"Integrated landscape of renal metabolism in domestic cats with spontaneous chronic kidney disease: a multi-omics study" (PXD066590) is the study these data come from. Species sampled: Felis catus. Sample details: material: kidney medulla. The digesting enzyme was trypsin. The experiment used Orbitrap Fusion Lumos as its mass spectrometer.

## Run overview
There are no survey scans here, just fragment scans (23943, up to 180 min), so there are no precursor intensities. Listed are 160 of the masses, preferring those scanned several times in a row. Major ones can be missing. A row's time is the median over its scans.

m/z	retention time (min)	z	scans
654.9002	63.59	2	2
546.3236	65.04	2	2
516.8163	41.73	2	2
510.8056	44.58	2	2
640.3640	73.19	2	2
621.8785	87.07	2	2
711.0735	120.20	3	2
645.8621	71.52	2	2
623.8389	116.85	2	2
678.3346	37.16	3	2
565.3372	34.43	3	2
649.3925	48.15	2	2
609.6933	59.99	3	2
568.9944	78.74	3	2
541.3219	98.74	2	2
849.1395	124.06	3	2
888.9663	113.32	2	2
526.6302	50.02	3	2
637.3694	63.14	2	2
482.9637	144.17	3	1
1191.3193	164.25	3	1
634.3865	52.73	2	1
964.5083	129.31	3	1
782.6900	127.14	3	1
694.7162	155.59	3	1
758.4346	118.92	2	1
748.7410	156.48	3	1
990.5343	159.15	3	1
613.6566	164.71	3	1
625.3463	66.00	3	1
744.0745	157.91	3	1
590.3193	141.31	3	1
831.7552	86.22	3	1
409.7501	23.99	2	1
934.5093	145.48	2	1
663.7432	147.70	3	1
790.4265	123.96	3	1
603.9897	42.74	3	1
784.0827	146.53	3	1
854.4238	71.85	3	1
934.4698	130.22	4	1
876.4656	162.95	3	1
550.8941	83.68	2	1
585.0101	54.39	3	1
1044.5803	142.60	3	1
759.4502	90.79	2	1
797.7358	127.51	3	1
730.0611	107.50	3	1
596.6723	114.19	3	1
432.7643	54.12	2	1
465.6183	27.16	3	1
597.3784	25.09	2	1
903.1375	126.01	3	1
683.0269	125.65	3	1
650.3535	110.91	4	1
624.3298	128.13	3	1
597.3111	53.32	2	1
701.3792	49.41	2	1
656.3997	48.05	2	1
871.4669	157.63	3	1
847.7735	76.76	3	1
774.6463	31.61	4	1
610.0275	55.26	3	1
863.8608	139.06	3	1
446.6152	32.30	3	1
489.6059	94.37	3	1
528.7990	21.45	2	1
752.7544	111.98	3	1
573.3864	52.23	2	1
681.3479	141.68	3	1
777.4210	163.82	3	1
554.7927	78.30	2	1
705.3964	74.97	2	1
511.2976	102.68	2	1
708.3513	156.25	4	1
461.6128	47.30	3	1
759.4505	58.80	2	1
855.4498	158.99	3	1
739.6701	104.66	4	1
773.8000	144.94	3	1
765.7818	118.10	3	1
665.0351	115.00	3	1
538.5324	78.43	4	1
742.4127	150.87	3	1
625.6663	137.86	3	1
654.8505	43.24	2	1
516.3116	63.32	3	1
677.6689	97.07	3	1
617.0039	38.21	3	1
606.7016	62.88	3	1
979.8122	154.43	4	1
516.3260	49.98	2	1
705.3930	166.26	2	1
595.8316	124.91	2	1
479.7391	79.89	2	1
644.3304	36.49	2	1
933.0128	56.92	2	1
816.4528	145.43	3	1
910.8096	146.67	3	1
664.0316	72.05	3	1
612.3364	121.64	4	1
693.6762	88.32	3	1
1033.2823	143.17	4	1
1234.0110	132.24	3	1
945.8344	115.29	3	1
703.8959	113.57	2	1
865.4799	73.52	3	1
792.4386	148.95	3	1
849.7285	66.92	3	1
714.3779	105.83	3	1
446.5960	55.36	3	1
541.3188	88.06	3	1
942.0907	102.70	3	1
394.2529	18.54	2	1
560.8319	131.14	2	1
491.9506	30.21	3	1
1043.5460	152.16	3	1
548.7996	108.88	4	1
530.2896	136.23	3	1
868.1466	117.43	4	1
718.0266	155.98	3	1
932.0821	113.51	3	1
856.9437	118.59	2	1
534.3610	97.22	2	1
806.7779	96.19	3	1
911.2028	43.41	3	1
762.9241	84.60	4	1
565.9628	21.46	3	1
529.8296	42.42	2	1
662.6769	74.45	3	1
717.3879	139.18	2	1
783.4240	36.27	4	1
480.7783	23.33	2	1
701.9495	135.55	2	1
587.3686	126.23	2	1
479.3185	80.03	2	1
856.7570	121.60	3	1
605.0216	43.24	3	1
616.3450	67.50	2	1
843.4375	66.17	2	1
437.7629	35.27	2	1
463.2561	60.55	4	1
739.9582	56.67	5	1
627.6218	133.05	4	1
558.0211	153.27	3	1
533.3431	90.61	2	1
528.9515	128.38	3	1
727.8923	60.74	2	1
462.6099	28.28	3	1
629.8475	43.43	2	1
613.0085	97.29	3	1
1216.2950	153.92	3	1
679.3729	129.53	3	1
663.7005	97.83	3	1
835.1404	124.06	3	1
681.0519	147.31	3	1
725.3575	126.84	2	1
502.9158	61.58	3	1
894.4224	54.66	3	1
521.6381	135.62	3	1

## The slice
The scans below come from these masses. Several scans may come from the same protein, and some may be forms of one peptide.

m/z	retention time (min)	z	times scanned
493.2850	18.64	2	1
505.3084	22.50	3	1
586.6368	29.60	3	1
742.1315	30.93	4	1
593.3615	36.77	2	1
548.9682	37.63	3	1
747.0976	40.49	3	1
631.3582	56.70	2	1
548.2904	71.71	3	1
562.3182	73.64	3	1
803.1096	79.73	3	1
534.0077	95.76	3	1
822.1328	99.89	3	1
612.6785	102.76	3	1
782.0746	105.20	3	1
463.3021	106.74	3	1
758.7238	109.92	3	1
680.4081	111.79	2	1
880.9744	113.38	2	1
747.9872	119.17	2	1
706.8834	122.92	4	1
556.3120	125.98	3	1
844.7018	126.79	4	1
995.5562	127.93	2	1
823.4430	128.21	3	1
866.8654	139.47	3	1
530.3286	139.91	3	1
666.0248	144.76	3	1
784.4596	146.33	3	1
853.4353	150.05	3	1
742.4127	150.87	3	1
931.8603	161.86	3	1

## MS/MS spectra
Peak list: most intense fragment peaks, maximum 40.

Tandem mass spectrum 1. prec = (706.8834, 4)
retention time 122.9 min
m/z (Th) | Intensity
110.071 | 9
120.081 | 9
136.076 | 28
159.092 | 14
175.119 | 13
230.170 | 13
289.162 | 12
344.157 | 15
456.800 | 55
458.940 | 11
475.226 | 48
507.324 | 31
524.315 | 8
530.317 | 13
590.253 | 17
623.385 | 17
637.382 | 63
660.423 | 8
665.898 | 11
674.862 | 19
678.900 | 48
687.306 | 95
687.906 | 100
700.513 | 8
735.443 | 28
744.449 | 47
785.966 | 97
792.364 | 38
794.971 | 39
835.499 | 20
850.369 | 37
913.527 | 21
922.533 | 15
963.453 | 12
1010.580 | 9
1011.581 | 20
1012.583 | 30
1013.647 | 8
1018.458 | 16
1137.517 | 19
Plausible peptides:
- [+229.1629]-LK[+229.1629]PDTPYTITVSSLYPDGEGGR, very strong, 99%
Annotation: 136.076 -> immonium Y, 175.119 -> y1, 230.170 -> tag ion, 289.162 -> y3, 344.157 -> y7²⁺, 456.800 -> b4²⁺, 475.226 -> y5, 507.324 -> b5²⁺, 590.253 -> y6, 637.382 -> b7²⁺, 678.900 -> b8-H2O²⁺, 687.306 -> y7, 687.906 -> b8²⁺, 700.513 -> b2, 735.443 -> b9-H2O²⁺, 744.449 -> b9²⁺, 785.966 -> b10-H2O²⁺, 794.971 -> b10²⁺, 835.499 -> b11-H2O²⁺, 850.369 -> y8, 922.533 -> b13-H2O²⁺, 963.453 -> y9, 1013.647 -> b5, 1137.517 -> y11

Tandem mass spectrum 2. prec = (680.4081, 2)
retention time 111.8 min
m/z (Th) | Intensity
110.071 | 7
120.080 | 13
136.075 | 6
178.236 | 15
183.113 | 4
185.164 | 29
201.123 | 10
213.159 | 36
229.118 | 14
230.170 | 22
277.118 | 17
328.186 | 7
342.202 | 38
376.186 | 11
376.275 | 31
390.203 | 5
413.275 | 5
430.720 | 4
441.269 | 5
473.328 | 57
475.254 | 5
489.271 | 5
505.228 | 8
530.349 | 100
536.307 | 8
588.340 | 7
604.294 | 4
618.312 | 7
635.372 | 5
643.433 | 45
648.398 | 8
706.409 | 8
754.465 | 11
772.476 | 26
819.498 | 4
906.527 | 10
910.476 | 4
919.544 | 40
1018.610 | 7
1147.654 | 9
Plausible peptides:
- IVEVFEIGPK[+229.1629], very strong, 99%
Annotation: 120.080 -> immonium F, 185.164 -> a2, 201.123 -> internal-VE-CO, 213.159 -> b2, 229.118 -> internal-VE, 230.170 -> tag ion, 277.118 -> internal-FE, 328.186 -> internal-VEV, 342.202 -> b3, 376.186 -> internal-EVF, 376.275 -> y1, 390.203 -> internal-FEI, 413.275 -> a4, 441.269 -> b4, 473.328 -> y2, 475.254 -> internal-VEVF, 489.271 -> internal-VFEI, 505.228 -> internal-EVFE, 530.349 -> y3, 588.340 -> b5, 643.433 -> y4, 754.465 -> y5-H2O, 772.476 -> y5, 919.544 -> y6, 1018.610 -> y7, 1147.654 -> y8

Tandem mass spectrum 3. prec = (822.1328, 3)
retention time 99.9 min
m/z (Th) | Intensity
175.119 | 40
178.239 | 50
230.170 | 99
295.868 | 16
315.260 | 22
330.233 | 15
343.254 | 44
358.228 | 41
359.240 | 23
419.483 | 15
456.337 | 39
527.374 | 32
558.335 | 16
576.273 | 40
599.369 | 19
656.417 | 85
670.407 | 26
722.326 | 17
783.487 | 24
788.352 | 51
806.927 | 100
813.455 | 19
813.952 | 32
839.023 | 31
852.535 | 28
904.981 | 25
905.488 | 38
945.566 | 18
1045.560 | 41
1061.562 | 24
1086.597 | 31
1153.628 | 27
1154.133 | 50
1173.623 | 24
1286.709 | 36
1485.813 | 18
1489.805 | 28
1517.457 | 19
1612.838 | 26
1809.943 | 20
Plausible peptides:
- [+229.1629]-LLAEPVPGIK[+229.1629]AEPDESNAR, strong, 90%
Annotation: 175.119 -> y1, 230.170 -> tag ion, 315.260 -> a1, 343.254 -> b1, 456.337 -> b2, 527.374 -> b3, 576.273 -> y5, 656.417 -> b4, 788.352 -> y7, 806.927 -> y13²⁺, 839.023 -> b12²⁺, 852.535 -> b6, 904.981 -> y15²⁺, 905.488 -> y15²⁺+i, 1061.562 -> y18²⁺, 1612.838 -> y13

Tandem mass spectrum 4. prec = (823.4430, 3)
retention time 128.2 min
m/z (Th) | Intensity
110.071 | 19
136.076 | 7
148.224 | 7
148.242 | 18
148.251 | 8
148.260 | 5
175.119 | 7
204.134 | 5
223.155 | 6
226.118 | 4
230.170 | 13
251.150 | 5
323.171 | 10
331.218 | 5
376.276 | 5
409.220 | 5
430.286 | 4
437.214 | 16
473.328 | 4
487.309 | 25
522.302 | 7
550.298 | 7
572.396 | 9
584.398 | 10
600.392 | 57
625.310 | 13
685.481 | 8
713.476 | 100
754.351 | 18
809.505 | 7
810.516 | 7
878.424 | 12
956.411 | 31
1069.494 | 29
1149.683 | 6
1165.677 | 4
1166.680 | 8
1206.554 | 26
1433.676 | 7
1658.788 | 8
Plausible peptides:
- [+229.1629]-TVGLLPPQNIHISDEWYTR, very strong, 99%
Annotation: 110.071 -> immonium H, 136.076 -> immonium Y, 175.119 -> y1, 223.155 -> internal-IH-CO, 226.118 -> internal-PQ, 230.170 -> tag ion, 251.150 -> internal-IH, 323.171 -> internal-PPQ, 331.218 -> b1, 430.286 -> b2, 437.214 -> internal-PPQN, 487.309 -> b3, 550.298 -> internal-PPQNI, 572.396 -> a4, 600.392 -> b4, 625.310 -> y4, 685.481 -> a5, 713.476 -> b5, 754.351 -> y5, 878.424 -> y14²⁺, 956.411 -> y7, 1069.494 -> y8, 1149.683 -> b9, 1206.554 -> y9, 1433.676 -> y11, 1658.788 -> y13

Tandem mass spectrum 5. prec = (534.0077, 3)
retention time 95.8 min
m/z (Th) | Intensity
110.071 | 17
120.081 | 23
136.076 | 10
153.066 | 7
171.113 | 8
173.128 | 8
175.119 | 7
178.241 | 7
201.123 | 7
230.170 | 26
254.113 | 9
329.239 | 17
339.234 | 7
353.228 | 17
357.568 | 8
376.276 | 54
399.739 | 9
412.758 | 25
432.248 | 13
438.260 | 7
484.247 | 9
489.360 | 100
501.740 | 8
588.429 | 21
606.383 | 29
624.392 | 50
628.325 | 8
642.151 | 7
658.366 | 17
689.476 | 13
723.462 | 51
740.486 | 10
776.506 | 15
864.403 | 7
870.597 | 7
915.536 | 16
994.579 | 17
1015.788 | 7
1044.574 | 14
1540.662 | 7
Plausible peptides:
- [+229.1629]-VPPTVTSTVLK[+229.1629], very strong, 99%
Annotation: 173.128 -> internal-TV-CO, 201.123 -> internal-TV, 230.170 -> tag ion, 329.239 -> b1, 376.276 -> y1, 489.360 -> y2, 588.429 -> y3, 606.383 -> b4-H2O, 624.392 -> b4, 689.476 -> y4, 723.462 -> b5, 776.506 -> y5, 994.579 -> b8-H2O

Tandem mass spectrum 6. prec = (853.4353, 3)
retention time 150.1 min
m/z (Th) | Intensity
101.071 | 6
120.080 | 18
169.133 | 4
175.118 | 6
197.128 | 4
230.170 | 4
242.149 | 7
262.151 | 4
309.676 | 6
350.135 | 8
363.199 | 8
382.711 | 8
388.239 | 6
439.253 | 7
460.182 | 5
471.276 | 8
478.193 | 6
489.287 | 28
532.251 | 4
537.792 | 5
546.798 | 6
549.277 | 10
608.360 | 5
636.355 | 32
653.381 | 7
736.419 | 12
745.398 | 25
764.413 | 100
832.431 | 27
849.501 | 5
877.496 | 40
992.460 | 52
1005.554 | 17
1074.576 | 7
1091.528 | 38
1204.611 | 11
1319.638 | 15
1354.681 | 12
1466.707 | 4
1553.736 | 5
Plausible peptides:
- [+229.1629]-SATFQIQSFDIVC[+57.0215]SPVWTSR, very strong, 99%
Annotation: 101.071 -> immonium Q, 120.080 -> immonium F, 169.133 -> internal-PV-CO, 175.118 -> y1, 197.128 -> internal-PV, 230.170 -> tag ion, 242.149 -> internal-QI, 262.151 -> y2, 350.135 -> internal-SFD, 363.199 -> y3, 388.239 -> b2, 471.276 -> b3-H2O, 478.193 -> internal-QSFD, 489.287 -> b3, 532.251 -> y4-NH3, 549.277 -> y4, 608.360 -> a4, 636.355 -> b4, 736.419 -> a5, 745.398 -> y6, 764.413 -> b5, 832.431 -> y7, 849.501 -> a6, 877.496 -> b6, 992.460 -> y8, 1005.554 -> b7, 1074.576 -> b8-H2O, 1091.528 -> y9, 1204.611 -> y10, 1319.638 -> y11, 1354.681 -> b10, 1466.707 -> y12, 1553.736 -> y13

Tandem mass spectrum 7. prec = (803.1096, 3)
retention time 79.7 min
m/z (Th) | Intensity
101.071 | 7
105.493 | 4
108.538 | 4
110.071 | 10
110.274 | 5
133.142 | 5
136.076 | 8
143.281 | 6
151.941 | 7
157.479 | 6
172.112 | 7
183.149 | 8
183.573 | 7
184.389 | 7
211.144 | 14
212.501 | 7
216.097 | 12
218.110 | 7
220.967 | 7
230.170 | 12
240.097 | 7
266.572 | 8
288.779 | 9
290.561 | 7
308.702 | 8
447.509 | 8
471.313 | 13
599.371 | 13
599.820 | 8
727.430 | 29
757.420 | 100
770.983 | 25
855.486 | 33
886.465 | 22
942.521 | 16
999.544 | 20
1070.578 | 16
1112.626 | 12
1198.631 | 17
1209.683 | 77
Plausible peptides:
- [+229.1629]-LQQQQSQQPLLEPSPVTTR, very strong, 99%
Annotation: 101.071 -> immonium Q, 183.149 -> internal-PL-CO, 211.144 -> internal-PL, 216.097 -> internal-QS, 230.170 -> tag ion, 471.313 -> b2, 599.371 -> b3, 727.430 -> b4, 757.420 -> y7, 855.486 -> b5, 886.465 -> y8, 942.521 -> b6, 999.544 -> y9, 1070.578 -> b7, 1112.626 -> y10, 1198.631 -> b8, 1209.683 -> y11

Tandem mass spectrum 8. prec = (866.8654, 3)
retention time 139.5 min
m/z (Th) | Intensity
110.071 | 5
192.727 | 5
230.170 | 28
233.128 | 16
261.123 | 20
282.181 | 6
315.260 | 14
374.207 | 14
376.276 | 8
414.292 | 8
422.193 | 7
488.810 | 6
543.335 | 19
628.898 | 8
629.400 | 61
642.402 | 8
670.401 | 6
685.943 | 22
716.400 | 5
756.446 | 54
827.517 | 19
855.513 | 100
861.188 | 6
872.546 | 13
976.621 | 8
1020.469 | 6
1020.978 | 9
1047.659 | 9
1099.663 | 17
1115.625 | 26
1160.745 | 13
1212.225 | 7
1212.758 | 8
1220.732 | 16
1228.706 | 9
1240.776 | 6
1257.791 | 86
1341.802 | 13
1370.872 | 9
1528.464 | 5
Plausible peptides:
- [+229.1629]-IAEVGGVPYLLPLANK[+229.1629]EK[+229.1629], very strong, 99%
Annotation: 230.170 -> tag ion, 233.128 -> internal-PY-CO, 261.123 -> internal-PY, 282.181 -> internal-PLA, 315.260 -> a1, 374.207 -> internal-PYL, 376.276 -> y1, 414.292 -> b2, 488.810 -> y4²⁺, 543.335 -> b3, 629.400 -> y7²⁺, 642.402 -> b4, 685.943 -> y8²⁺, 756.446 -> b6, 827.517 -> a7, 855.513 -> b7, 861.188 -> precursor-NH3³⁺, 872.546 -> y11²⁺, 976.621 -> y4, 1047.659 -> y5, 1115.625 -> b9, 1160.745 -> y6, 1228.706 -> b10, 1240.776 -> y7-NH3, 1257.791 -> y7, 1341.802 -> b11, 1370.872 -> y8

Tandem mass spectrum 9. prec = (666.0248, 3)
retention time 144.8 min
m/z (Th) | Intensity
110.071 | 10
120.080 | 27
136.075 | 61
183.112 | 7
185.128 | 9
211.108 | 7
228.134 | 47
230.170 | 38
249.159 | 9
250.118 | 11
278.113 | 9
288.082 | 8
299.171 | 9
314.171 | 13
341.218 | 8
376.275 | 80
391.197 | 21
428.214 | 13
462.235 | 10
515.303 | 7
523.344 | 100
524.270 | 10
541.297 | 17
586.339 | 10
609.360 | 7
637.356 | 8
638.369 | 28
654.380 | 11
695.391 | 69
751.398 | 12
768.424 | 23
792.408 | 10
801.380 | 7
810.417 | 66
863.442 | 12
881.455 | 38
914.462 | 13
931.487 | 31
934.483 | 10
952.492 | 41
Plausible peptides:
- LNLEAINYLAADGDFK[+229.1629], very strong, 99%
Annotation: 120.080 -> immonium F, 136.075 -> immonium Y, 185.128 -> internal-AI, 211.108 -> b2-NH3, 228.134 -> b2, 230.170 -> tag ion, 250.118 -> internal-NY-CO, 278.113 -> internal-NY, 288.082 -> internal-DGD, 299.171 -> internal-AIN, 314.171 -> internal-LEA, 341.218 -> b3, 376.275 -> y1, 391.197 -> internal-INY, 428.214 -> internal-NLEA, 462.235 -> internal-AINY, 523.344 -> y2, 524.270 -> b5-NH3, 541.297 -> b5, 637.356 -> b6-NH3, 638.369 -> y3, 654.380 -> b6, 695.391 -> y4, 751.398 -> b7-NH3, 768.424 -> b7, 792.408 -> y5-H2O, 810.417 -> y5, 863.442 -> y6-H2O, 881.455 -> y6, 914.462 -> b8-NH3, 931.487 -> b8, 934.483 -> y7-H2O, 952.492 -> y7

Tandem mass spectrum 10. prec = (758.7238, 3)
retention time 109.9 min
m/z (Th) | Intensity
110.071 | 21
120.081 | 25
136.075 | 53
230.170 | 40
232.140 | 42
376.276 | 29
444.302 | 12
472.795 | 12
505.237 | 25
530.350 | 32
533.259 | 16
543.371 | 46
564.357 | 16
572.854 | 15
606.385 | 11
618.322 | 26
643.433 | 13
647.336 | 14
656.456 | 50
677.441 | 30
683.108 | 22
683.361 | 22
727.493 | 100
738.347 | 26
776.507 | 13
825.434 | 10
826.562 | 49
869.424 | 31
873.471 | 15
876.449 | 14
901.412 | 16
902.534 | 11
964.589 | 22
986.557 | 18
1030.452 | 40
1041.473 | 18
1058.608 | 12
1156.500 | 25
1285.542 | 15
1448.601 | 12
Plausible peptides:
- [+229.1629]-ITVIAVYEDGDGGHLTGN[+0.9840]GR, very strong, 98%
Annotation: 110.071 -> immonium H, 136.075 -> immonium Y, 230.170 -> tag ion, 232.140 -> y2, 444.302 -> b2, 505.237 -> y5, 543.371 -> b3, 618.322 -> y6, 656.456 -> b4, 727.493 -> b5, 826.562 -> b6, 869.424 -> y9, 1041.473 -> y11, 1156.500 -> y12, 1285.542 -> y13, 1448.601 -> y14

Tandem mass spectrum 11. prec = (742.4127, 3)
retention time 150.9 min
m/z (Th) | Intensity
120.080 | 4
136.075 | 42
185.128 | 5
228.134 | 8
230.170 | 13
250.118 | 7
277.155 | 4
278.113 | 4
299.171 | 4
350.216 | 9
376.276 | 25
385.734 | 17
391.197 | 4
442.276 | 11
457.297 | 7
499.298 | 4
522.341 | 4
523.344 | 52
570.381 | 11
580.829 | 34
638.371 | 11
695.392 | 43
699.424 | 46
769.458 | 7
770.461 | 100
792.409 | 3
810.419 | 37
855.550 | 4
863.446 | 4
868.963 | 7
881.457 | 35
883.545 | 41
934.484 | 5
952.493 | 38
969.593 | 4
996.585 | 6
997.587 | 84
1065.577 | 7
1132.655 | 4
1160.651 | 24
Compared with scan 9, the neutral mass is about 229.16 Da heavier. Recurring here: scan 9's y1, y2, y3, y4, y5, y6 and y7. Shifted by that mass: that scan's b2 to 457.297, b3 to 570.381, b5 to 770.461, b6 to 883.545, b7 to 997.587.
Plausible peptides:
- [+229.1629]-LNLEAINYLAADGDFK[+229.1629], very strong, 99%
Annotation: 120.080 -> immonium F, 136.075 -> immonium Y, 185.128 -> internal-AI, 228.134 -> internal-NL, 230.170 -> tag ion, 250.118 -> internal-NY-CO, 277.155 -> internal-YL, 278.113 -> internal-NY, 299.171 -> internal-AIN, 376.276 -> y1, 391.197 -> internal-INY, 457.297 -> b2, 523.344 -> y2, 570.381 -> b3, 638.371 -> y3, 695.392 -> y4, 699.424 -> b4, 770.461 -> b5, 792.409 -> y5-H2O, 810.419 -> y5, 855.550 -> a6, 863.446 -> y6-H2O, 881.457 -> y6, 883.545 -> b6, 934.484 -> y7-H2O, 952.493 -> y7, 969.593 -> a7, 997.587 -> b7, 1065.577 -> y8, 1132.655 -> a8, 1160.651 -> b8

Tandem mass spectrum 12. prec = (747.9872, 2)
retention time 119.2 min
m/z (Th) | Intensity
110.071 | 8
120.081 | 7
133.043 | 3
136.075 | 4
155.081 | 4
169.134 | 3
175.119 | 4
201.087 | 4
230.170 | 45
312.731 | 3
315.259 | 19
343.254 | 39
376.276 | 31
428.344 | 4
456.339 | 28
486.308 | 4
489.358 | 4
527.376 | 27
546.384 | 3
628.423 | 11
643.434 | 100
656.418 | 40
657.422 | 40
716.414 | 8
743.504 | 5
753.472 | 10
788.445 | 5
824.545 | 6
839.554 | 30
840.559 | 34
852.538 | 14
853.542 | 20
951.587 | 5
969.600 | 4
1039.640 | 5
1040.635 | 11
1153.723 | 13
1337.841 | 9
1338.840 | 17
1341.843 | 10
Relative to scan 3, this peptide measures about 969.42 Da lighter. Recurring here: scan 3's b1, b2, b3, b4 and b6. Shifted by that mass: scan 3's y13 to 643.434 (y4 here).
Plausible peptides:
- [+229.1629]-LLAEPVPGIK[+229.1629], very strong, 99%
Annotation: 155.081 -> internal-PG, 201.087 -> internal-AE, 230.170 -> tag ion, 315.259 -> a1, 343.254 -> b1, 376.276 -> y1, 428.344 -> a2, 456.339 -> b2, 489.358 -> y2, 527.376 -> b3, 546.384 -> y3, 628.423 -> a4, 643.434 -> y4, 656.418 -> b4, 753.472 -> b5, 824.545 -> a6, 839.554 -> y6, 852.538 -> b6, 1039.640 -> y8

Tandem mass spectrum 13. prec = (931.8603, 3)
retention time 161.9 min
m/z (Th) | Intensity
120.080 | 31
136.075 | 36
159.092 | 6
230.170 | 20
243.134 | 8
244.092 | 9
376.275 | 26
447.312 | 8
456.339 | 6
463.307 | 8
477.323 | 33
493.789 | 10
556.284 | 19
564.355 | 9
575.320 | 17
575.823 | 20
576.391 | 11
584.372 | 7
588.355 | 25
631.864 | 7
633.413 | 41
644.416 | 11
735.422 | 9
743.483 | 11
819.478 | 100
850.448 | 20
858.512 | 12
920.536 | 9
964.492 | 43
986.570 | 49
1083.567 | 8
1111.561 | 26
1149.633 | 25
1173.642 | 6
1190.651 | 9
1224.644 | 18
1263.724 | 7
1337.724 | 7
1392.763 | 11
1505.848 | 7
Plausible peptides:
- [+229.1629]-ILTSVDQYLELVGNSLPGTTSK[+229.1629], very strong, 99%
Annotation: 136.075 -> immonium Y, 230.170 -> tag ion, 243.134 -> internal-LE, 244.092 -> internal-DQ, 376.275 -> y1, 456.339 -> b2, 463.307 -> y2, 564.355 -> y3, 644.416 -> b4, 743.483 -> b5, 819.478 -> y6, 858.512 -> b6, 986.570 -> b7, 1149.633 -> b8, 1190.651 -> y10
Likely interfering peptide: [+229.1629]-SGTIFDNFLITNDEAYAEEFGNETWGVTK[+229.1629] (4+, m/z 932.46): 477.323 -> y2, 576.391 -> y3, 588.355 -> b4, 633.413 -> y4, 735.422 -> b5, 850.448 -> b6, 920.536 -> y6, 964.492 -> b7, 1111.561 -> b8, 1224.644 -> b9, 1337.724 -> b10

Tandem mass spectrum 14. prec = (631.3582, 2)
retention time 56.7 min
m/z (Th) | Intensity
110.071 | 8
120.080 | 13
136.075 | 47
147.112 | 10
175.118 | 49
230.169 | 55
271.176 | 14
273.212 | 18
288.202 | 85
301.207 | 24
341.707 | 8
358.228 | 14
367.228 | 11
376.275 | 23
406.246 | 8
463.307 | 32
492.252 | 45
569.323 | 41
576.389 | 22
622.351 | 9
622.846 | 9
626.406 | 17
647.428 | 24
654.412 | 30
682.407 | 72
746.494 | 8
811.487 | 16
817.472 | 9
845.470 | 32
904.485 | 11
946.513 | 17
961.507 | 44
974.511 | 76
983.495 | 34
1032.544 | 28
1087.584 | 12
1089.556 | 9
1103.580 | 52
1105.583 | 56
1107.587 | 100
Plausible peptides:
- [+229.1629]-AGPNIYELR, very strong, 99%
Annotation: 136.075 -> immonium Y, 175.118 -> y1, 230.169 -> tag ion, 271.176 -> y2-NH3, 273.212 -> a1, 288.202 -> y2, 301.207 -> b1, 358.228 -> b2, 569.323 -> b4, 622.351 -> precursor-H2O²⁺, 622.846 -> precursor-NH3²⁺, 654.412 -> a5, 682.407 -> b5, 817.472 -> a6, 845.470 -> b6, 904.485 -> y7, 946.513 -> a7, 961.507 -> y8, 974.511 -> b7

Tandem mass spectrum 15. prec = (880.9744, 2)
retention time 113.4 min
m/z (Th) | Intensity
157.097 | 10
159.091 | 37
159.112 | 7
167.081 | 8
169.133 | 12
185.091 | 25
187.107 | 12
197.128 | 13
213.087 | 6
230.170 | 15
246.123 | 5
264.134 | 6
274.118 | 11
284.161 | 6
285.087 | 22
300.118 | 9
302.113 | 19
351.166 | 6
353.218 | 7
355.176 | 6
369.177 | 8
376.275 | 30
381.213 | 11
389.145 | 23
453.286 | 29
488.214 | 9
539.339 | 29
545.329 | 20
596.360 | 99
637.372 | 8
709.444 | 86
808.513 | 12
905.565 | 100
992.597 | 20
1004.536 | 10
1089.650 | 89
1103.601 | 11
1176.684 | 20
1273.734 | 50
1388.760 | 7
Plausible peptides:
- VSWDPSPSPVLGYK[+229.1629], very strong, 99%
Annotation: 157.097 -> internal-PS-CO, 159.091 -> immonium W, 159.112 -> a2, 167.081 -> internal-PS-H2O, 169.133 -> internal-PV-CO, 185.091 -> internal-PS, 187.107 -> b2, 197.128 -> internal-PV, 213.087 -> internal-DP, 230.170 -> tag ion, 246.123 -> internal-SW-CO, 274.118 -> internal-SW, 284.161 -> internal-SPV, 300.118 -> internal-DPS, 302.113 -> internal-WD, 355.176 -> b3-H2O, 369.177 -> internal-PSPS, 376.275 -> y1, 381.213 -> internal-PSPV, 389.145 -> internal-SWD, 488.214 -> b4, 539.339 -> y2, 545.329 -> y8²⁺, 596.360 -> y3, 637.372 -> y10²⁺, 709.444 -> y4, 808.513 -> y5, 905.565 -> y6, 992.597 -> y7, 1089.650 -> y8, 1176.684 -> y9, 1273.734 -> y10, 1388.760 -> y11

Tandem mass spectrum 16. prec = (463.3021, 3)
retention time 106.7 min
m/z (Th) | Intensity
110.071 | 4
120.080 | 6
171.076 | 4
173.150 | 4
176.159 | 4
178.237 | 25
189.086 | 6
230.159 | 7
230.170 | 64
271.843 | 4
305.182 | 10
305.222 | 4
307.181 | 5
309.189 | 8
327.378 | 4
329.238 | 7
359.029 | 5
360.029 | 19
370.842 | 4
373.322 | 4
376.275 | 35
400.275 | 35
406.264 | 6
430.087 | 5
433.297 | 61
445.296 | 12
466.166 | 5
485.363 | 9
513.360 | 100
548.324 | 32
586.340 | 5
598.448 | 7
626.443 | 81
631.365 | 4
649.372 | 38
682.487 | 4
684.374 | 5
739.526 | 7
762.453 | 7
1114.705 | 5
Plausible peptides:
- [+229.1629]-VAIIITDGK[+229.1629], very strong, 99%
Annotation: 230.170 -> tag ion, 329.238 -> b1, 376.275 -> y1, 400.275 -> b2, 433.297 -> y2, 485.363 -> a3, 513.360 -> b3, 548.324 -> y3, 598.448 -> a4, 626.443 -> b4, 631.365 -> y4-H2O, 649.372 -> y4, 739.526 -> b5, 762.453 -> y5

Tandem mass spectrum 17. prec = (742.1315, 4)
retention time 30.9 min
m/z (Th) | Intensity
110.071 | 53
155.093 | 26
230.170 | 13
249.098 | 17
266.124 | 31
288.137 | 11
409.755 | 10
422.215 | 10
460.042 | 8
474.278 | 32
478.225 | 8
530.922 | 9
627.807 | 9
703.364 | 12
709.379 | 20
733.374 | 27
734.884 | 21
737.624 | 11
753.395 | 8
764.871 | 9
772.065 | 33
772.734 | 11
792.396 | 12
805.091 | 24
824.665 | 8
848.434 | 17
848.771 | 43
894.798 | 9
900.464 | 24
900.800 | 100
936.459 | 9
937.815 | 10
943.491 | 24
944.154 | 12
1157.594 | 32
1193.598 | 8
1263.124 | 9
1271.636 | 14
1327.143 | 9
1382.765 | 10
Plausible peptides: none found

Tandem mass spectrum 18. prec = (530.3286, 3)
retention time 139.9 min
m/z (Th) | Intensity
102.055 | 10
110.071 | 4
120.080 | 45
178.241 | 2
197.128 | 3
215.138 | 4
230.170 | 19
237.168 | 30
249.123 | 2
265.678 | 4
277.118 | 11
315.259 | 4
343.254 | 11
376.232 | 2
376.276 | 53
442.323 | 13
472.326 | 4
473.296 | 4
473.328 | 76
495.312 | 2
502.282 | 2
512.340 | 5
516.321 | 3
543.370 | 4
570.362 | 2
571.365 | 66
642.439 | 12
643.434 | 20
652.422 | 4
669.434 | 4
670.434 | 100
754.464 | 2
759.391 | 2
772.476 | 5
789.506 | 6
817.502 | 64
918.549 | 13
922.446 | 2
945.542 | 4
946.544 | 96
Against scan 2, the neutral mass is about 229.16 Da heavier. The peaks in common include that scan's y1, y2, y4 and y5. Moved by the same mass: that scan's b2 to 442.323, b3 to 571.365, b4 to 670.434, b5 to 817.502.
Plausible peptides:
- [+229.1629]-IVEVFEIGPK[+229.1629], very strong, 99%
Annotation: 102.055 -> immonium E, 120.080 -> immonium F, 230.170 -> tag ion, 237.168 -> y2²⁺, 249.123 -> internal-FE-CO, 265.678 -> y3²⁺, 277.118 -> internal-FE, 315.259 -> a1, 343.254 -> b1, 376.276 -> y1, 442.323 -> b2, 473.328 -> y2, 512.340 -> y3-H2O, 543.370 -> a3, 571.365 -> b3, 642.439 -> a4, 643.434 -> y4, 652.422 -> b4-H2O, 670.434 -> b4, 754.464 -> y5-H2O, 772.476 -> y5, 789.506 -> a5, 817.502 -> b5, 918.549 -> a6, 946.544 -> b6

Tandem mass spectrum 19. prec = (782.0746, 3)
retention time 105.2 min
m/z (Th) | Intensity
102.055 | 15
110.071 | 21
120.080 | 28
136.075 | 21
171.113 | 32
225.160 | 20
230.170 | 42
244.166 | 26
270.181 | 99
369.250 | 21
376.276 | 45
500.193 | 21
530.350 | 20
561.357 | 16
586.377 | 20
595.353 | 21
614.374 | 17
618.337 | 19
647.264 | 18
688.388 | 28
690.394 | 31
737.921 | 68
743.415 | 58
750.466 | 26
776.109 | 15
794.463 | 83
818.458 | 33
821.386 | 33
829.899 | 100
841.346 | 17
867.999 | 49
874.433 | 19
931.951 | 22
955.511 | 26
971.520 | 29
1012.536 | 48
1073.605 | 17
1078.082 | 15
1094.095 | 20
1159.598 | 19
Plausible peptides:
- GLVVLGFPC[+57.0215]NQFGHQENAK[+229.1629], very strong, 99%
Annotation: 102.055 -> immonium E, 110.071 -> immonium H, 120.080 -> immonium F, 171.113 -> b2, 230.170 -> tag ion, 270.181 -> b3, 369.250 -> b4, 376.276 -> y1, 500.193 -> internal-PC[+57.0215]NQ, 561.357 -> y3, 647.264 -> internal-PC[+57.0215]NQF, 690.394 -> y4, 818.458 -> y5, 821.386 -> y12-NH3²⁺, 829.899 -> y12²⁺, 931.951 -> y14²⁺, 955.511 -> y6, 1012.536 -> y7, 1159.598 -> y8

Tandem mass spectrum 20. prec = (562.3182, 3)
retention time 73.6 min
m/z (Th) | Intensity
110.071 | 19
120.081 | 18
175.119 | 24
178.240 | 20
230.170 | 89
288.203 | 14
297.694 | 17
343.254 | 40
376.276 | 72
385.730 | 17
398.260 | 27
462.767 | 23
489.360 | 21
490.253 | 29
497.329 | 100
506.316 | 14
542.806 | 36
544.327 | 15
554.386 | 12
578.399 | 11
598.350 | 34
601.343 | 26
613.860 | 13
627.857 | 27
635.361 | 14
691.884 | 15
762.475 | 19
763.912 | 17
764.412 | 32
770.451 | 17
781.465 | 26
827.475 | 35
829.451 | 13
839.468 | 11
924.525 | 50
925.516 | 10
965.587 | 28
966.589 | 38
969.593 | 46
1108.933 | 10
Plausible peptides:
- [+229.1629]-MEPLRLDGLQQR, very strong, 99%
Annotation: 175.119 -> y1, 230.170 -> tag ion, 490.253 -> b2, 542.806 -> b7²⁺, 544.327 -> y4, 598.350 -> y10²⁺, 601.343 -> y5, 627.857 -> b9²⁺, 691.884 -> b10²⁺, 829.451 -> y7, 839.468 -> b5-NH3

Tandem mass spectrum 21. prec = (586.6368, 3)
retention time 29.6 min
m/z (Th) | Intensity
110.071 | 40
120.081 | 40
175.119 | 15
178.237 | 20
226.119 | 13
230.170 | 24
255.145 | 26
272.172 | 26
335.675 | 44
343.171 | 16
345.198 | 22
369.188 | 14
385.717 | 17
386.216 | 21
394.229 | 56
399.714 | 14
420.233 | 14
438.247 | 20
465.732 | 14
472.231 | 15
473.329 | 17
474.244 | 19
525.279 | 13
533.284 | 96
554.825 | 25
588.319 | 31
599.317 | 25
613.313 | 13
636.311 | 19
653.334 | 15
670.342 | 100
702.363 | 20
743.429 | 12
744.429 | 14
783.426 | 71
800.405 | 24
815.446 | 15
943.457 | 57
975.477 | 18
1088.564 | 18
Plausible peptides:
- DK[+229.1629]DNLC[+57.0215]LHFNPR, very strong, 99%
Annotation: 110.071 -> immonium H, 120.081 -> immonium F, 175.119 -> y1, 230.170 -> tag ion, 255.145 -> y2-NH3, 272.172 -> y2, 335.675 -> y5²⁺, 343.171 -> b4-NH3²⁺, 369.188 -> y3-NH3, 386.216 -> y3, 399.714 -> b5-NH3²⁺, 472.231 -> y7²⁺, 533.284 -> y4, 588.319 -> b3, 613.313 -> b8²⁺, 670.342 -> y5, 702.363 -> b4, 783.426 -> y6, 815.446 -> b5, 943.457 -> y7, 975.477 -> b6, 1088.564 -> b7

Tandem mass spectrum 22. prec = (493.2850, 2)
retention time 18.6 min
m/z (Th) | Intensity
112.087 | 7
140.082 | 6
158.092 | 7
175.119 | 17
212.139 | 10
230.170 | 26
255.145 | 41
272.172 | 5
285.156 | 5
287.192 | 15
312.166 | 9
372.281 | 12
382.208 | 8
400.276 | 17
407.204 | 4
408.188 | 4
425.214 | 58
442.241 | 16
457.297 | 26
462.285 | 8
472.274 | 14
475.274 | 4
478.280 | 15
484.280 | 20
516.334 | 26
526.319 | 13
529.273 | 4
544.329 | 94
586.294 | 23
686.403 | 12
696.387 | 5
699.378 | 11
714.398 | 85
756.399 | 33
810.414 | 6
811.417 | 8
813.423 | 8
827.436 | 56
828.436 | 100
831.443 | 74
Plausible peptides:
- [+229.1629]-GIGSP[+15.9949]GPR, moderate, 75%
Annotation: 112.087 -> immonium R-NH3, 158.092 -> y1-NH3, 175.119 -> y1, 230.170 -> tag ion, 255.145 -> y2-NH3, 272.172 -> y2, 287.192 -> b1, 312.166 -> y3-NH3, 372.281 -> a2, 400.276 -> b2, 425.214 -> y4-NH3, 442.241 -> y4, 457.297 -> b3, 484.280 -> precursor-H2O²⁺, 516.334 -> a4, 526.319 -> b4-H2O, 529.273 -> y5, 544.329 -> b4, 586.294 -> y6, 686.403 -> a6, 696.387 -> b6-H2O, 699.378 -> y7, 714.398 -> b6

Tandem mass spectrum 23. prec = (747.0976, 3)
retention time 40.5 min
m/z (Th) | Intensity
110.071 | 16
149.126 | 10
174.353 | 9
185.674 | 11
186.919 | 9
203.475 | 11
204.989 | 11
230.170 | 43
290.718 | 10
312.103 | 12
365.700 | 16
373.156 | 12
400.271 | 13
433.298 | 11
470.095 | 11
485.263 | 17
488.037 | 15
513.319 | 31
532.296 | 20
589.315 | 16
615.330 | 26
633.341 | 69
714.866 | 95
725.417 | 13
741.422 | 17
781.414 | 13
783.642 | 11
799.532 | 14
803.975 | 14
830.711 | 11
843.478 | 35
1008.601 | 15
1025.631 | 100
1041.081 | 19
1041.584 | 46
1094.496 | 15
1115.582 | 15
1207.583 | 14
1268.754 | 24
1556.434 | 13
Plausible peptides:
- [+229.1629]-GSASTPIQGSVPEGK[+229.1629]PLR, strong, 90%
Annotation: 230.170 -> tag ion, 400.271 -> y5²⁺, 513.319 -> y7²⁺, 532.296 -> b4, 615.330 -> b5-H2O, 633.341 -> b5, 741.422 -> precursor-NH3³⁺, 799.532 -> y5, 803.975 -> y13²⁺, 843.478 -> b7, 1008.601 -> y7-NH3, 1025.631 -> y7, 1115.582 -> b10, 1268.754 -> y10

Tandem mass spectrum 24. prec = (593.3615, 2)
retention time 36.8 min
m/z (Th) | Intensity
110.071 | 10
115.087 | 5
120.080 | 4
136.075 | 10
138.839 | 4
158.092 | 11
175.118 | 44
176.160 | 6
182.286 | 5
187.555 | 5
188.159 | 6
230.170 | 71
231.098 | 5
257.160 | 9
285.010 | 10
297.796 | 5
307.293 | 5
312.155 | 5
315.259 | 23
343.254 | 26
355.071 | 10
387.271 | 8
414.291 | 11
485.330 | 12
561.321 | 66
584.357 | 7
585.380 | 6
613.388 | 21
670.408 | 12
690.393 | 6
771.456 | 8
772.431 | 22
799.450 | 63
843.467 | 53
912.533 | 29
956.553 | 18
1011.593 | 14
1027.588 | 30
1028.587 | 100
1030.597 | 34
Plausible peptides:
- [+229.1629]-IAAQGELVR, very strong, 99%
Annotation: 158.092 -> y1-NH3, 175.118 -> y1, 230.170 -> tag ion, 257.160 -> y2-NH3, 315.259 -> a1, 343.254 -> b1, 387.271 -> y3, 414.291 -> b2, 485.330 -> b3, 584.357 -> precursor-H2O²⁺, 613.388 -> b4, 670.408 -> b5, 771.456 -> a6, 772.431 -> y7, 799.450 -> b6, 843.467 -> y8, 912.533 -> b7, 1011.593 -> b8

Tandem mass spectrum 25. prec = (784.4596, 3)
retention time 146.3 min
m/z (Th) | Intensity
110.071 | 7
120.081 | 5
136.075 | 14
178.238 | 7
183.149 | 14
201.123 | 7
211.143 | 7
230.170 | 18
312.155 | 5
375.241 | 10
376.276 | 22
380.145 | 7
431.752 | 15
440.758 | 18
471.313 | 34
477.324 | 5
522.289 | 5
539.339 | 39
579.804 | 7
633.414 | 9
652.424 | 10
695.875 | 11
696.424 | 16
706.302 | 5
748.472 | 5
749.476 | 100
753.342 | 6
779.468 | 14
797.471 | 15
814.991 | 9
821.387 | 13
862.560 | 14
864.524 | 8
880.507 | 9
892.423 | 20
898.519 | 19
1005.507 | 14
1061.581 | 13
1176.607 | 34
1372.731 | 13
Plausible peptides:
- [+229.1629]-LQPQTTYDITVLPIYK[+229.1629], very strong, 99%
Annotation: 136.075 -> immonium Y, 183.149 -> internal-LP-CO, 201.123 -> internal-TV, 211.143 -> internal-LP, 230.170 -> tag ion, 375.241 -> y4²⁺, 376.276 -> y1, 380.145 -> internal-TYD, 471.313 -> b2, 539.339 -> y2, 652.424 -> y3, 696.424 -> b4, 706.302 -> internal-PQTTYD, 749.476 -> y4, 779.468 -> b5-H2O, 797.471 -> b5, 862.560 -> y5, 880.507 -> b6-H2O, 898.519 -> b6, 1061.581 -> b7, 1176.607 -> b8, 1372.731 -> b10-H2O

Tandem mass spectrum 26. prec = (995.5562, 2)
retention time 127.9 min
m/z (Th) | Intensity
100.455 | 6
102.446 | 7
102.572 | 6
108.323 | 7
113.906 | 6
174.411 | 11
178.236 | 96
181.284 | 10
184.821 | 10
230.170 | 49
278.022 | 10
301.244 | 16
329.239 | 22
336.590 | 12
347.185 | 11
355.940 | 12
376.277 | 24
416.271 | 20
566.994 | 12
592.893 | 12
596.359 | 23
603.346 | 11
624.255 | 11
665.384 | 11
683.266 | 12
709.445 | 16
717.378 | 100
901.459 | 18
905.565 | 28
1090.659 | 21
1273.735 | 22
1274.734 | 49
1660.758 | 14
Relative to scan 15, this peptide measures about 229.16 Da heavier. Shared peaks include scan 15's y1, y3, y4, y6 and y10. Shifted by that mass: scan 15's b2 to 416.271, b4 to 717.378.
Plausible peptides:
- [+229.1629]-VSWDPSPSPVLGYK[+229.1629], very strong, 99%
Annotation: 230.170 -> tag ion, 301.244 -> a1, 329.239 -> b1, 376.277 -> y1, 416.271 -> b2, 596.359 -> y3, 709.445 -> y4, 717.378 -> b4, 901.459 -> b6, 905.565 -> y6, 1273.735 -> y10

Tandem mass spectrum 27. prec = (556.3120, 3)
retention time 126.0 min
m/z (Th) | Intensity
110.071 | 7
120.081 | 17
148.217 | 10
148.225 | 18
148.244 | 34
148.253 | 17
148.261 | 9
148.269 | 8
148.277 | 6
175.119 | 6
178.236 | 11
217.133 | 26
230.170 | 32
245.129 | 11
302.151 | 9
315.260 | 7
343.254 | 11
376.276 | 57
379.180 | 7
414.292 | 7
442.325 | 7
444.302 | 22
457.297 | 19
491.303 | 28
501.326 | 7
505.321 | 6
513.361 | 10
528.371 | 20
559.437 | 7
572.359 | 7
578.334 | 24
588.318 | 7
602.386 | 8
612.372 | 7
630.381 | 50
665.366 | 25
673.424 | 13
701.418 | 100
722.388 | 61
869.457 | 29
Plausible peptides:
- [+229.1629]-ITWAPFGSSDK[+229.1629], very strong, 99%
Annotation: 120.081 -> immonium F, 217.133 -> internal-PF-CO, 230.170 -> tag ion, 245.129 -> internal-PF, 302.151 -> internal-PFG, 315.260 -> a1, 343.254 -> b1, 376.276 -> y1, 444.302 -> b2, 491.303 -> y2, 578.334 -> y3, 602.386 -> a3, 612.372 -> b3-H2O, 630.381 -> b3, 665.366 -> y4, 673.424 -> a4, 701.418 -> b4, 722.388 -> y5, 869.457 -> y6

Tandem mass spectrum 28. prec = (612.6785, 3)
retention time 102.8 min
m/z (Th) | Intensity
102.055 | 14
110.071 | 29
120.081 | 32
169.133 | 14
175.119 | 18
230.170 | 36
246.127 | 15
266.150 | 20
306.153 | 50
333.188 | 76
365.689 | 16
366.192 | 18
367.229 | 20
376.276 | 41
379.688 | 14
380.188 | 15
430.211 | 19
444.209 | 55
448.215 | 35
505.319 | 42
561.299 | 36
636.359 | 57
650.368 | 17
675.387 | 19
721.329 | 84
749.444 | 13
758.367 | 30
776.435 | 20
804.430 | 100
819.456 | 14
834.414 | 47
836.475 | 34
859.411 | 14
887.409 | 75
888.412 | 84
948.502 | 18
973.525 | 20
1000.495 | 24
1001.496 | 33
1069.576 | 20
Plausible peptides:
- [+229.1629]-GLTSSEPVSIMEK[+229.1629], very strong, 99%
Annotation: 102.055 -> immonium E, 230.170 -> tag ion, 376.276 -> y1, 505.319 -> y2, 636.359 -> y3, 675.387 -> b5, 749.444 -> y4, 776.435 -> a6, 804.430 -> b6, 819.456 -> y5-NH3, 836.475 -> y5, 1069.576 -> b9-H2O

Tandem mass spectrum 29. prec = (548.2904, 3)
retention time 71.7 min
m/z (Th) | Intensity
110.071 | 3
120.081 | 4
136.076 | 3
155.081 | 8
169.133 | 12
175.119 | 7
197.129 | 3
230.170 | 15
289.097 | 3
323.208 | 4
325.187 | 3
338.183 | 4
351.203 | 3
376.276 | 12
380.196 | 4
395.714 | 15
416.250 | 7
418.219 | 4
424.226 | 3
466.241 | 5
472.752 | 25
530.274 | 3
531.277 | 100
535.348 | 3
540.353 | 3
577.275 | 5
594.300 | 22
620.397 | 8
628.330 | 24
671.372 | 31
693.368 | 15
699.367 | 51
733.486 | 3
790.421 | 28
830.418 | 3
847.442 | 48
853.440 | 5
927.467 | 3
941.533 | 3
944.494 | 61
Plausible peptides:
- [+229.1629]-WDPAPGPVQQYR, very strong, 99%
Annotation: 136.076 -> immonium Y, 155.081 -> internal-PG, 169.133 -> internal-PV-CO, 175.119 -> y1, 197.129 -> internal-PV, 230.170 -> tag ion, 325.187 -> internal-PVQ, 338.183 -> y2, 351.203 -> internal-PGPV, 395.714 -> y6²⁺, 416.250 -> b1, 424.226 -> y7²⁺, 466.241 -> y3, 472.752 -> y8²⁺, 531.277 -> b2, 577.275 -> y4-NH3, 594.300 -> y4, 628.330 -> b3, 671.372 -> a4, 693.368 -> y5, 699.367 -> b4, 790.421 -> y6, 830.418 -> y7-NH3, 847.442 -> y7, 853.440 -> b6, 927.467 -> y8-NH3, 944.494 -> y8

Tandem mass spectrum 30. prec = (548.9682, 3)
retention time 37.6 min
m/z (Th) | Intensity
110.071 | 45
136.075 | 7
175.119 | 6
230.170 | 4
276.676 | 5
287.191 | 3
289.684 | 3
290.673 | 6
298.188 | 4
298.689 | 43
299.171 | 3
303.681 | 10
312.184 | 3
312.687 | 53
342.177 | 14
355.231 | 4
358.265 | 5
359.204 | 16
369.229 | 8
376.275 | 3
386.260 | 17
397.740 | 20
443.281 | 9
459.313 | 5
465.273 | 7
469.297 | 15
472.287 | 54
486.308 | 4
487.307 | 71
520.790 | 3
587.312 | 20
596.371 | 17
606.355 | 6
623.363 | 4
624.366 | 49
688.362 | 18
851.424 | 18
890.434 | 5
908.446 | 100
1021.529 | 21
Plausible peptides:
- [+229.1629]-GVTHIGYTDLPSR, very strong, 99%
Annotation: 110.071 -> immonium H, 136.075 -> immonium Y, 175.119 -> y1, 230.170 -> tag ion, 287.191 -> b1, 303.681 -> b4-H2O²⁺, 312.687 -> b4²⁺, 342.177 -> y3-NH3, 358.265 -> a2, 359.204 -> y3, 369.229 -> b5²⁺, 386.260 -> b2, 397.740 -> b6²⁺, 459.313 -> a3, 469.297 -> b3-H2O, 472.287 -> y4, 487.307 -> b3, 520.790 -> b8-H2O²⁺, 587.312 -> y5, 596.371 -> a4, 606.355 -> b4-H2O, 624.366 -> b4, 688.362 -> y6, 851.424 -> y7, 890.434 -> y8-H2O, 908.446 -> y8, 1021.529 -> y9

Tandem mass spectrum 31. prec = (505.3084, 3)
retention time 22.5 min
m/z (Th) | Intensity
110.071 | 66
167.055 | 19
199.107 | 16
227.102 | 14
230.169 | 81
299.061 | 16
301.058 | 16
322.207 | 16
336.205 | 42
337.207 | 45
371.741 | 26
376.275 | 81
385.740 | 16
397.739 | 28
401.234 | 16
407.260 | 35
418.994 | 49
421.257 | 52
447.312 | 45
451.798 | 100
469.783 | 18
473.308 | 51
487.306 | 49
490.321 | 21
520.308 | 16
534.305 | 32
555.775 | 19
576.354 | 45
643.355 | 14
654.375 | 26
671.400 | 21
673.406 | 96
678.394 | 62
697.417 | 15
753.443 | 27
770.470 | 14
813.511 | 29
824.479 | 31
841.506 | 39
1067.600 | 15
Plausible peptides:
- [+229.1629]-VRGEVAPEAK[+229.1629], very strong, 99%
Annotation: 199.107 -> internal-PE-CO, 227.102 -> internal-PE, 230.169 -> tag ion, 336.205 -> b4²⁺, 337.207 -> y4²⁺, 376.275 -> y1, 385.740 -> b5²⁺, 421.257 -> b6²⁺, 447.312 -> y2, 469.783 -> b7²⁺, 534.305 -> b8²⁺, 576.354 -> y3, 654.375 -> b4-NH3, 671.400 -> b4, 673.406 -> y4, 753.443 -> b5-NH3, 770.470 -> b5, 813.511 -> a6, 824.479 -> b6-NH3, 841.506 -> b6, 1067.600 -> b8

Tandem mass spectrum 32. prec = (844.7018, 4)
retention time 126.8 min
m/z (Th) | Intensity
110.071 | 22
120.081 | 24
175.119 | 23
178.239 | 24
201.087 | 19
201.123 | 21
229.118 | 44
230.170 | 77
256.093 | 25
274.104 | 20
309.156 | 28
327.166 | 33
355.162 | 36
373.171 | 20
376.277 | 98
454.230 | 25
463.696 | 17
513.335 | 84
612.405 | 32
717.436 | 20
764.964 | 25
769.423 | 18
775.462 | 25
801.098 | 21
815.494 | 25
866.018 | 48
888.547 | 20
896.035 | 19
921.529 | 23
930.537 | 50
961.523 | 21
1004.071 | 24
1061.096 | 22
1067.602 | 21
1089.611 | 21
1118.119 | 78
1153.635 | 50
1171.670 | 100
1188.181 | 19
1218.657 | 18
Plausible peptides:
- EGSVVVDLAAEAGGNFETTK[+229.1629]PGELYVHK[+229.1629], very strong, 99%
Annotation: 110.071 -> immonium H, 120.081 -> immonium F, 201.087 -> internal-AE, 201.123 -> internal-DL-CO, 229.118 -> internal-DL, 230.170 -> tag ion, 256.093 -> b3-H2O, 274.104 -> b3, 355.162 -> b4-H2O, 373.171 -> b4, 376.277 -> y1, 454.230 -> b5-H2O, 513.335 -> y2, 612.405 -> y3, 764.964 -> y9²⁺, 769.423 -> y17³⁺, 775.462 -> y4, 815.494 -> y10²⁺, 866.018 -> y11²⁺, 888.547 -> y5, 921.529 -> y12-H2O²⁺, 930.537 -> y12²⁺, 1004.071 -> y13²⁺, 1061.096 -> y14²⁺, 1089.611 -> y15²⁺, 1118.119 -> y16²⁺, 1153.635 -> y17²⁺, 1171.670 -> y8

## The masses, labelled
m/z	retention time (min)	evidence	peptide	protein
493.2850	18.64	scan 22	[+229.1629]-GIGSP[+15.9949]GPR (uncertain)	COL12A1, if the peptide is right
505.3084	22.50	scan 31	[+229.1629]-VRGEVAPEAK[+229.1629]	LGALS1
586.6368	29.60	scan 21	DK[+229.1629]DNLC[+57.0215]LHFNPR	LGALS1
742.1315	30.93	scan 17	unknown	-
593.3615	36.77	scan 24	[+229.1629]-IAAQGELVR	WARS1
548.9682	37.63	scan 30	[+229.1629]-GVTHIGYTDLPSR	NNT
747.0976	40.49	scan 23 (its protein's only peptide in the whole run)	[+229.1629]-GSASTPIQGSVPEGK[+229.1629]PLR	AGFG2 (rests on one peptide)
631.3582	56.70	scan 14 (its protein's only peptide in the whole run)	[+229.1629]-AGPNIYELR	NIPSNAP1 (rests on one peptide)
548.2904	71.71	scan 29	[+229.1629]-WDPAPGPVQQYR	COL12A1
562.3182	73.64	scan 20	[+229.1629]-MEPLRLDGLQQR	NIBAN2
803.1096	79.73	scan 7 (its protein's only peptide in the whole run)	[+229.1629]-LQQQQSQQPLLEPSPVTTR	TOR1AIP1 (rests on one peptide)
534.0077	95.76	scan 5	[+229.1629]-VPPTVTSTVLK[+229.1629]	COL12A1
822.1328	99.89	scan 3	[+229.1629]-LLAEPVPGIK[+229.1629]AEPDESNAR	UBE2N
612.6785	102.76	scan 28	[+229.1629]-GLTSSEPVSIMEK[+229.1629]	COL12A1
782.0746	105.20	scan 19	GLVVLGFPC[+57.0215]NQFGHQENAK[+229.1629]	GPX1
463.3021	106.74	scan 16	[+229.1629]-VAIIITDGK[+229.1629]	COL12A1
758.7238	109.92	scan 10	[+229.1629]-ITVIAVYEDGDGGHLTGN[+0.9840]GR	COL12A1
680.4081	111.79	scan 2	IVEVFEIGPK[+229.1629]	COL12A1
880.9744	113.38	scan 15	VSWDPSPSPVLGYK[+229.1629]	COL12A1
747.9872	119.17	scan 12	[+229.1629]-LLAEPVPGIK[+229.1629]	UBE2N
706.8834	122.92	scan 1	[+229.1629]-LK[+229.1629]PDTPYTITVSSLYPDGEGGR	COL12A1
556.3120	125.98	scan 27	[+229.1629]-ITWAPFGSSDK[+229.1629]	COL12A1
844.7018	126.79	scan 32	EGSVVVDLAAEAGGNFETTK[+229.1629]PGELYVHK[+229.1629]	NNT
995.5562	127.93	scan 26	[+229.1629]-VSWDPSPSPVLGYK[+229.1629]	COL12A1
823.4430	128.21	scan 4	[+229.1629]-TVGLLPPQNIHISDEWYTR	COL12A1
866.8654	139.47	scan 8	[+229.1629]-IAEVGGVPYLLPLANK[+229.1629]EK[+229.1629]	CD1H11orf54
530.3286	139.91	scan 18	[+229.1629]-IVEVFEIGPK[+229.1629]	COL12A1
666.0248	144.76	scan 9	LNLEAINYLAADGDFK[+229.1629]	LGALS1
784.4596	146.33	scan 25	[+229.1629]-LQPQTTYDITVLPIYK[+229.1629]	COL12A1
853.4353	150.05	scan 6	[+229.1629]-SATFQIQSFDIVC[+57.0215]SPVWTSR	COL12A1
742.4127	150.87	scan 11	[+229.1629]-LNLEAINYLAADGDFK[+229.1629]	LGALS1
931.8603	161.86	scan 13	[+229.1629]-ILTSVDQYLELVGNSLPGTTSK[+229.1629]	NIBAN2

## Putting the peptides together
- Scans 1, 2, 4, 5, 6, 10, 15, 16, 18, 25, 26, 27, 28 and 29: 12 peptides of Collagen type XII alpha 1 chain (COL12A1, A0ABI7XGY5). These scans cover residues 244-252, 409-421, 1043-1053, 1055-1070, 1225-1234, 1686-1696, 1812-1833, 1953-1964, 2092-2130, 2133-2146 and 2697-2716 of its 3062 residues. Scan 22 may belong here too.
- Scans 3 and 12: 2 peptides of Ubiquitin conjugating enzyme E2 N (UBE2N, A0ABI7ZMK5). These scans cover residues 25-43 of its 162 residues.
- Scans 9, 11, 21 and 31: 3 peptides of Galectin (LGALS1, A0ABI8A288). These scans cover residues 43-52, 61-72 and 136-151 of its 158 residues.
- Scans 13 and 20: 2 peptides of PH domain-containing protein (NIBAN2, A0ABI7ZUD5). These scans cover residues 159-180 and 444-455 of its 780 residues.
- Scans 30 and 32: 2 peptides of proton-translocating NAD(P)(+) transhydrogenase (NNT, A0ABI7ZK95). These scans cover residues 341-381 of its 1088 residues.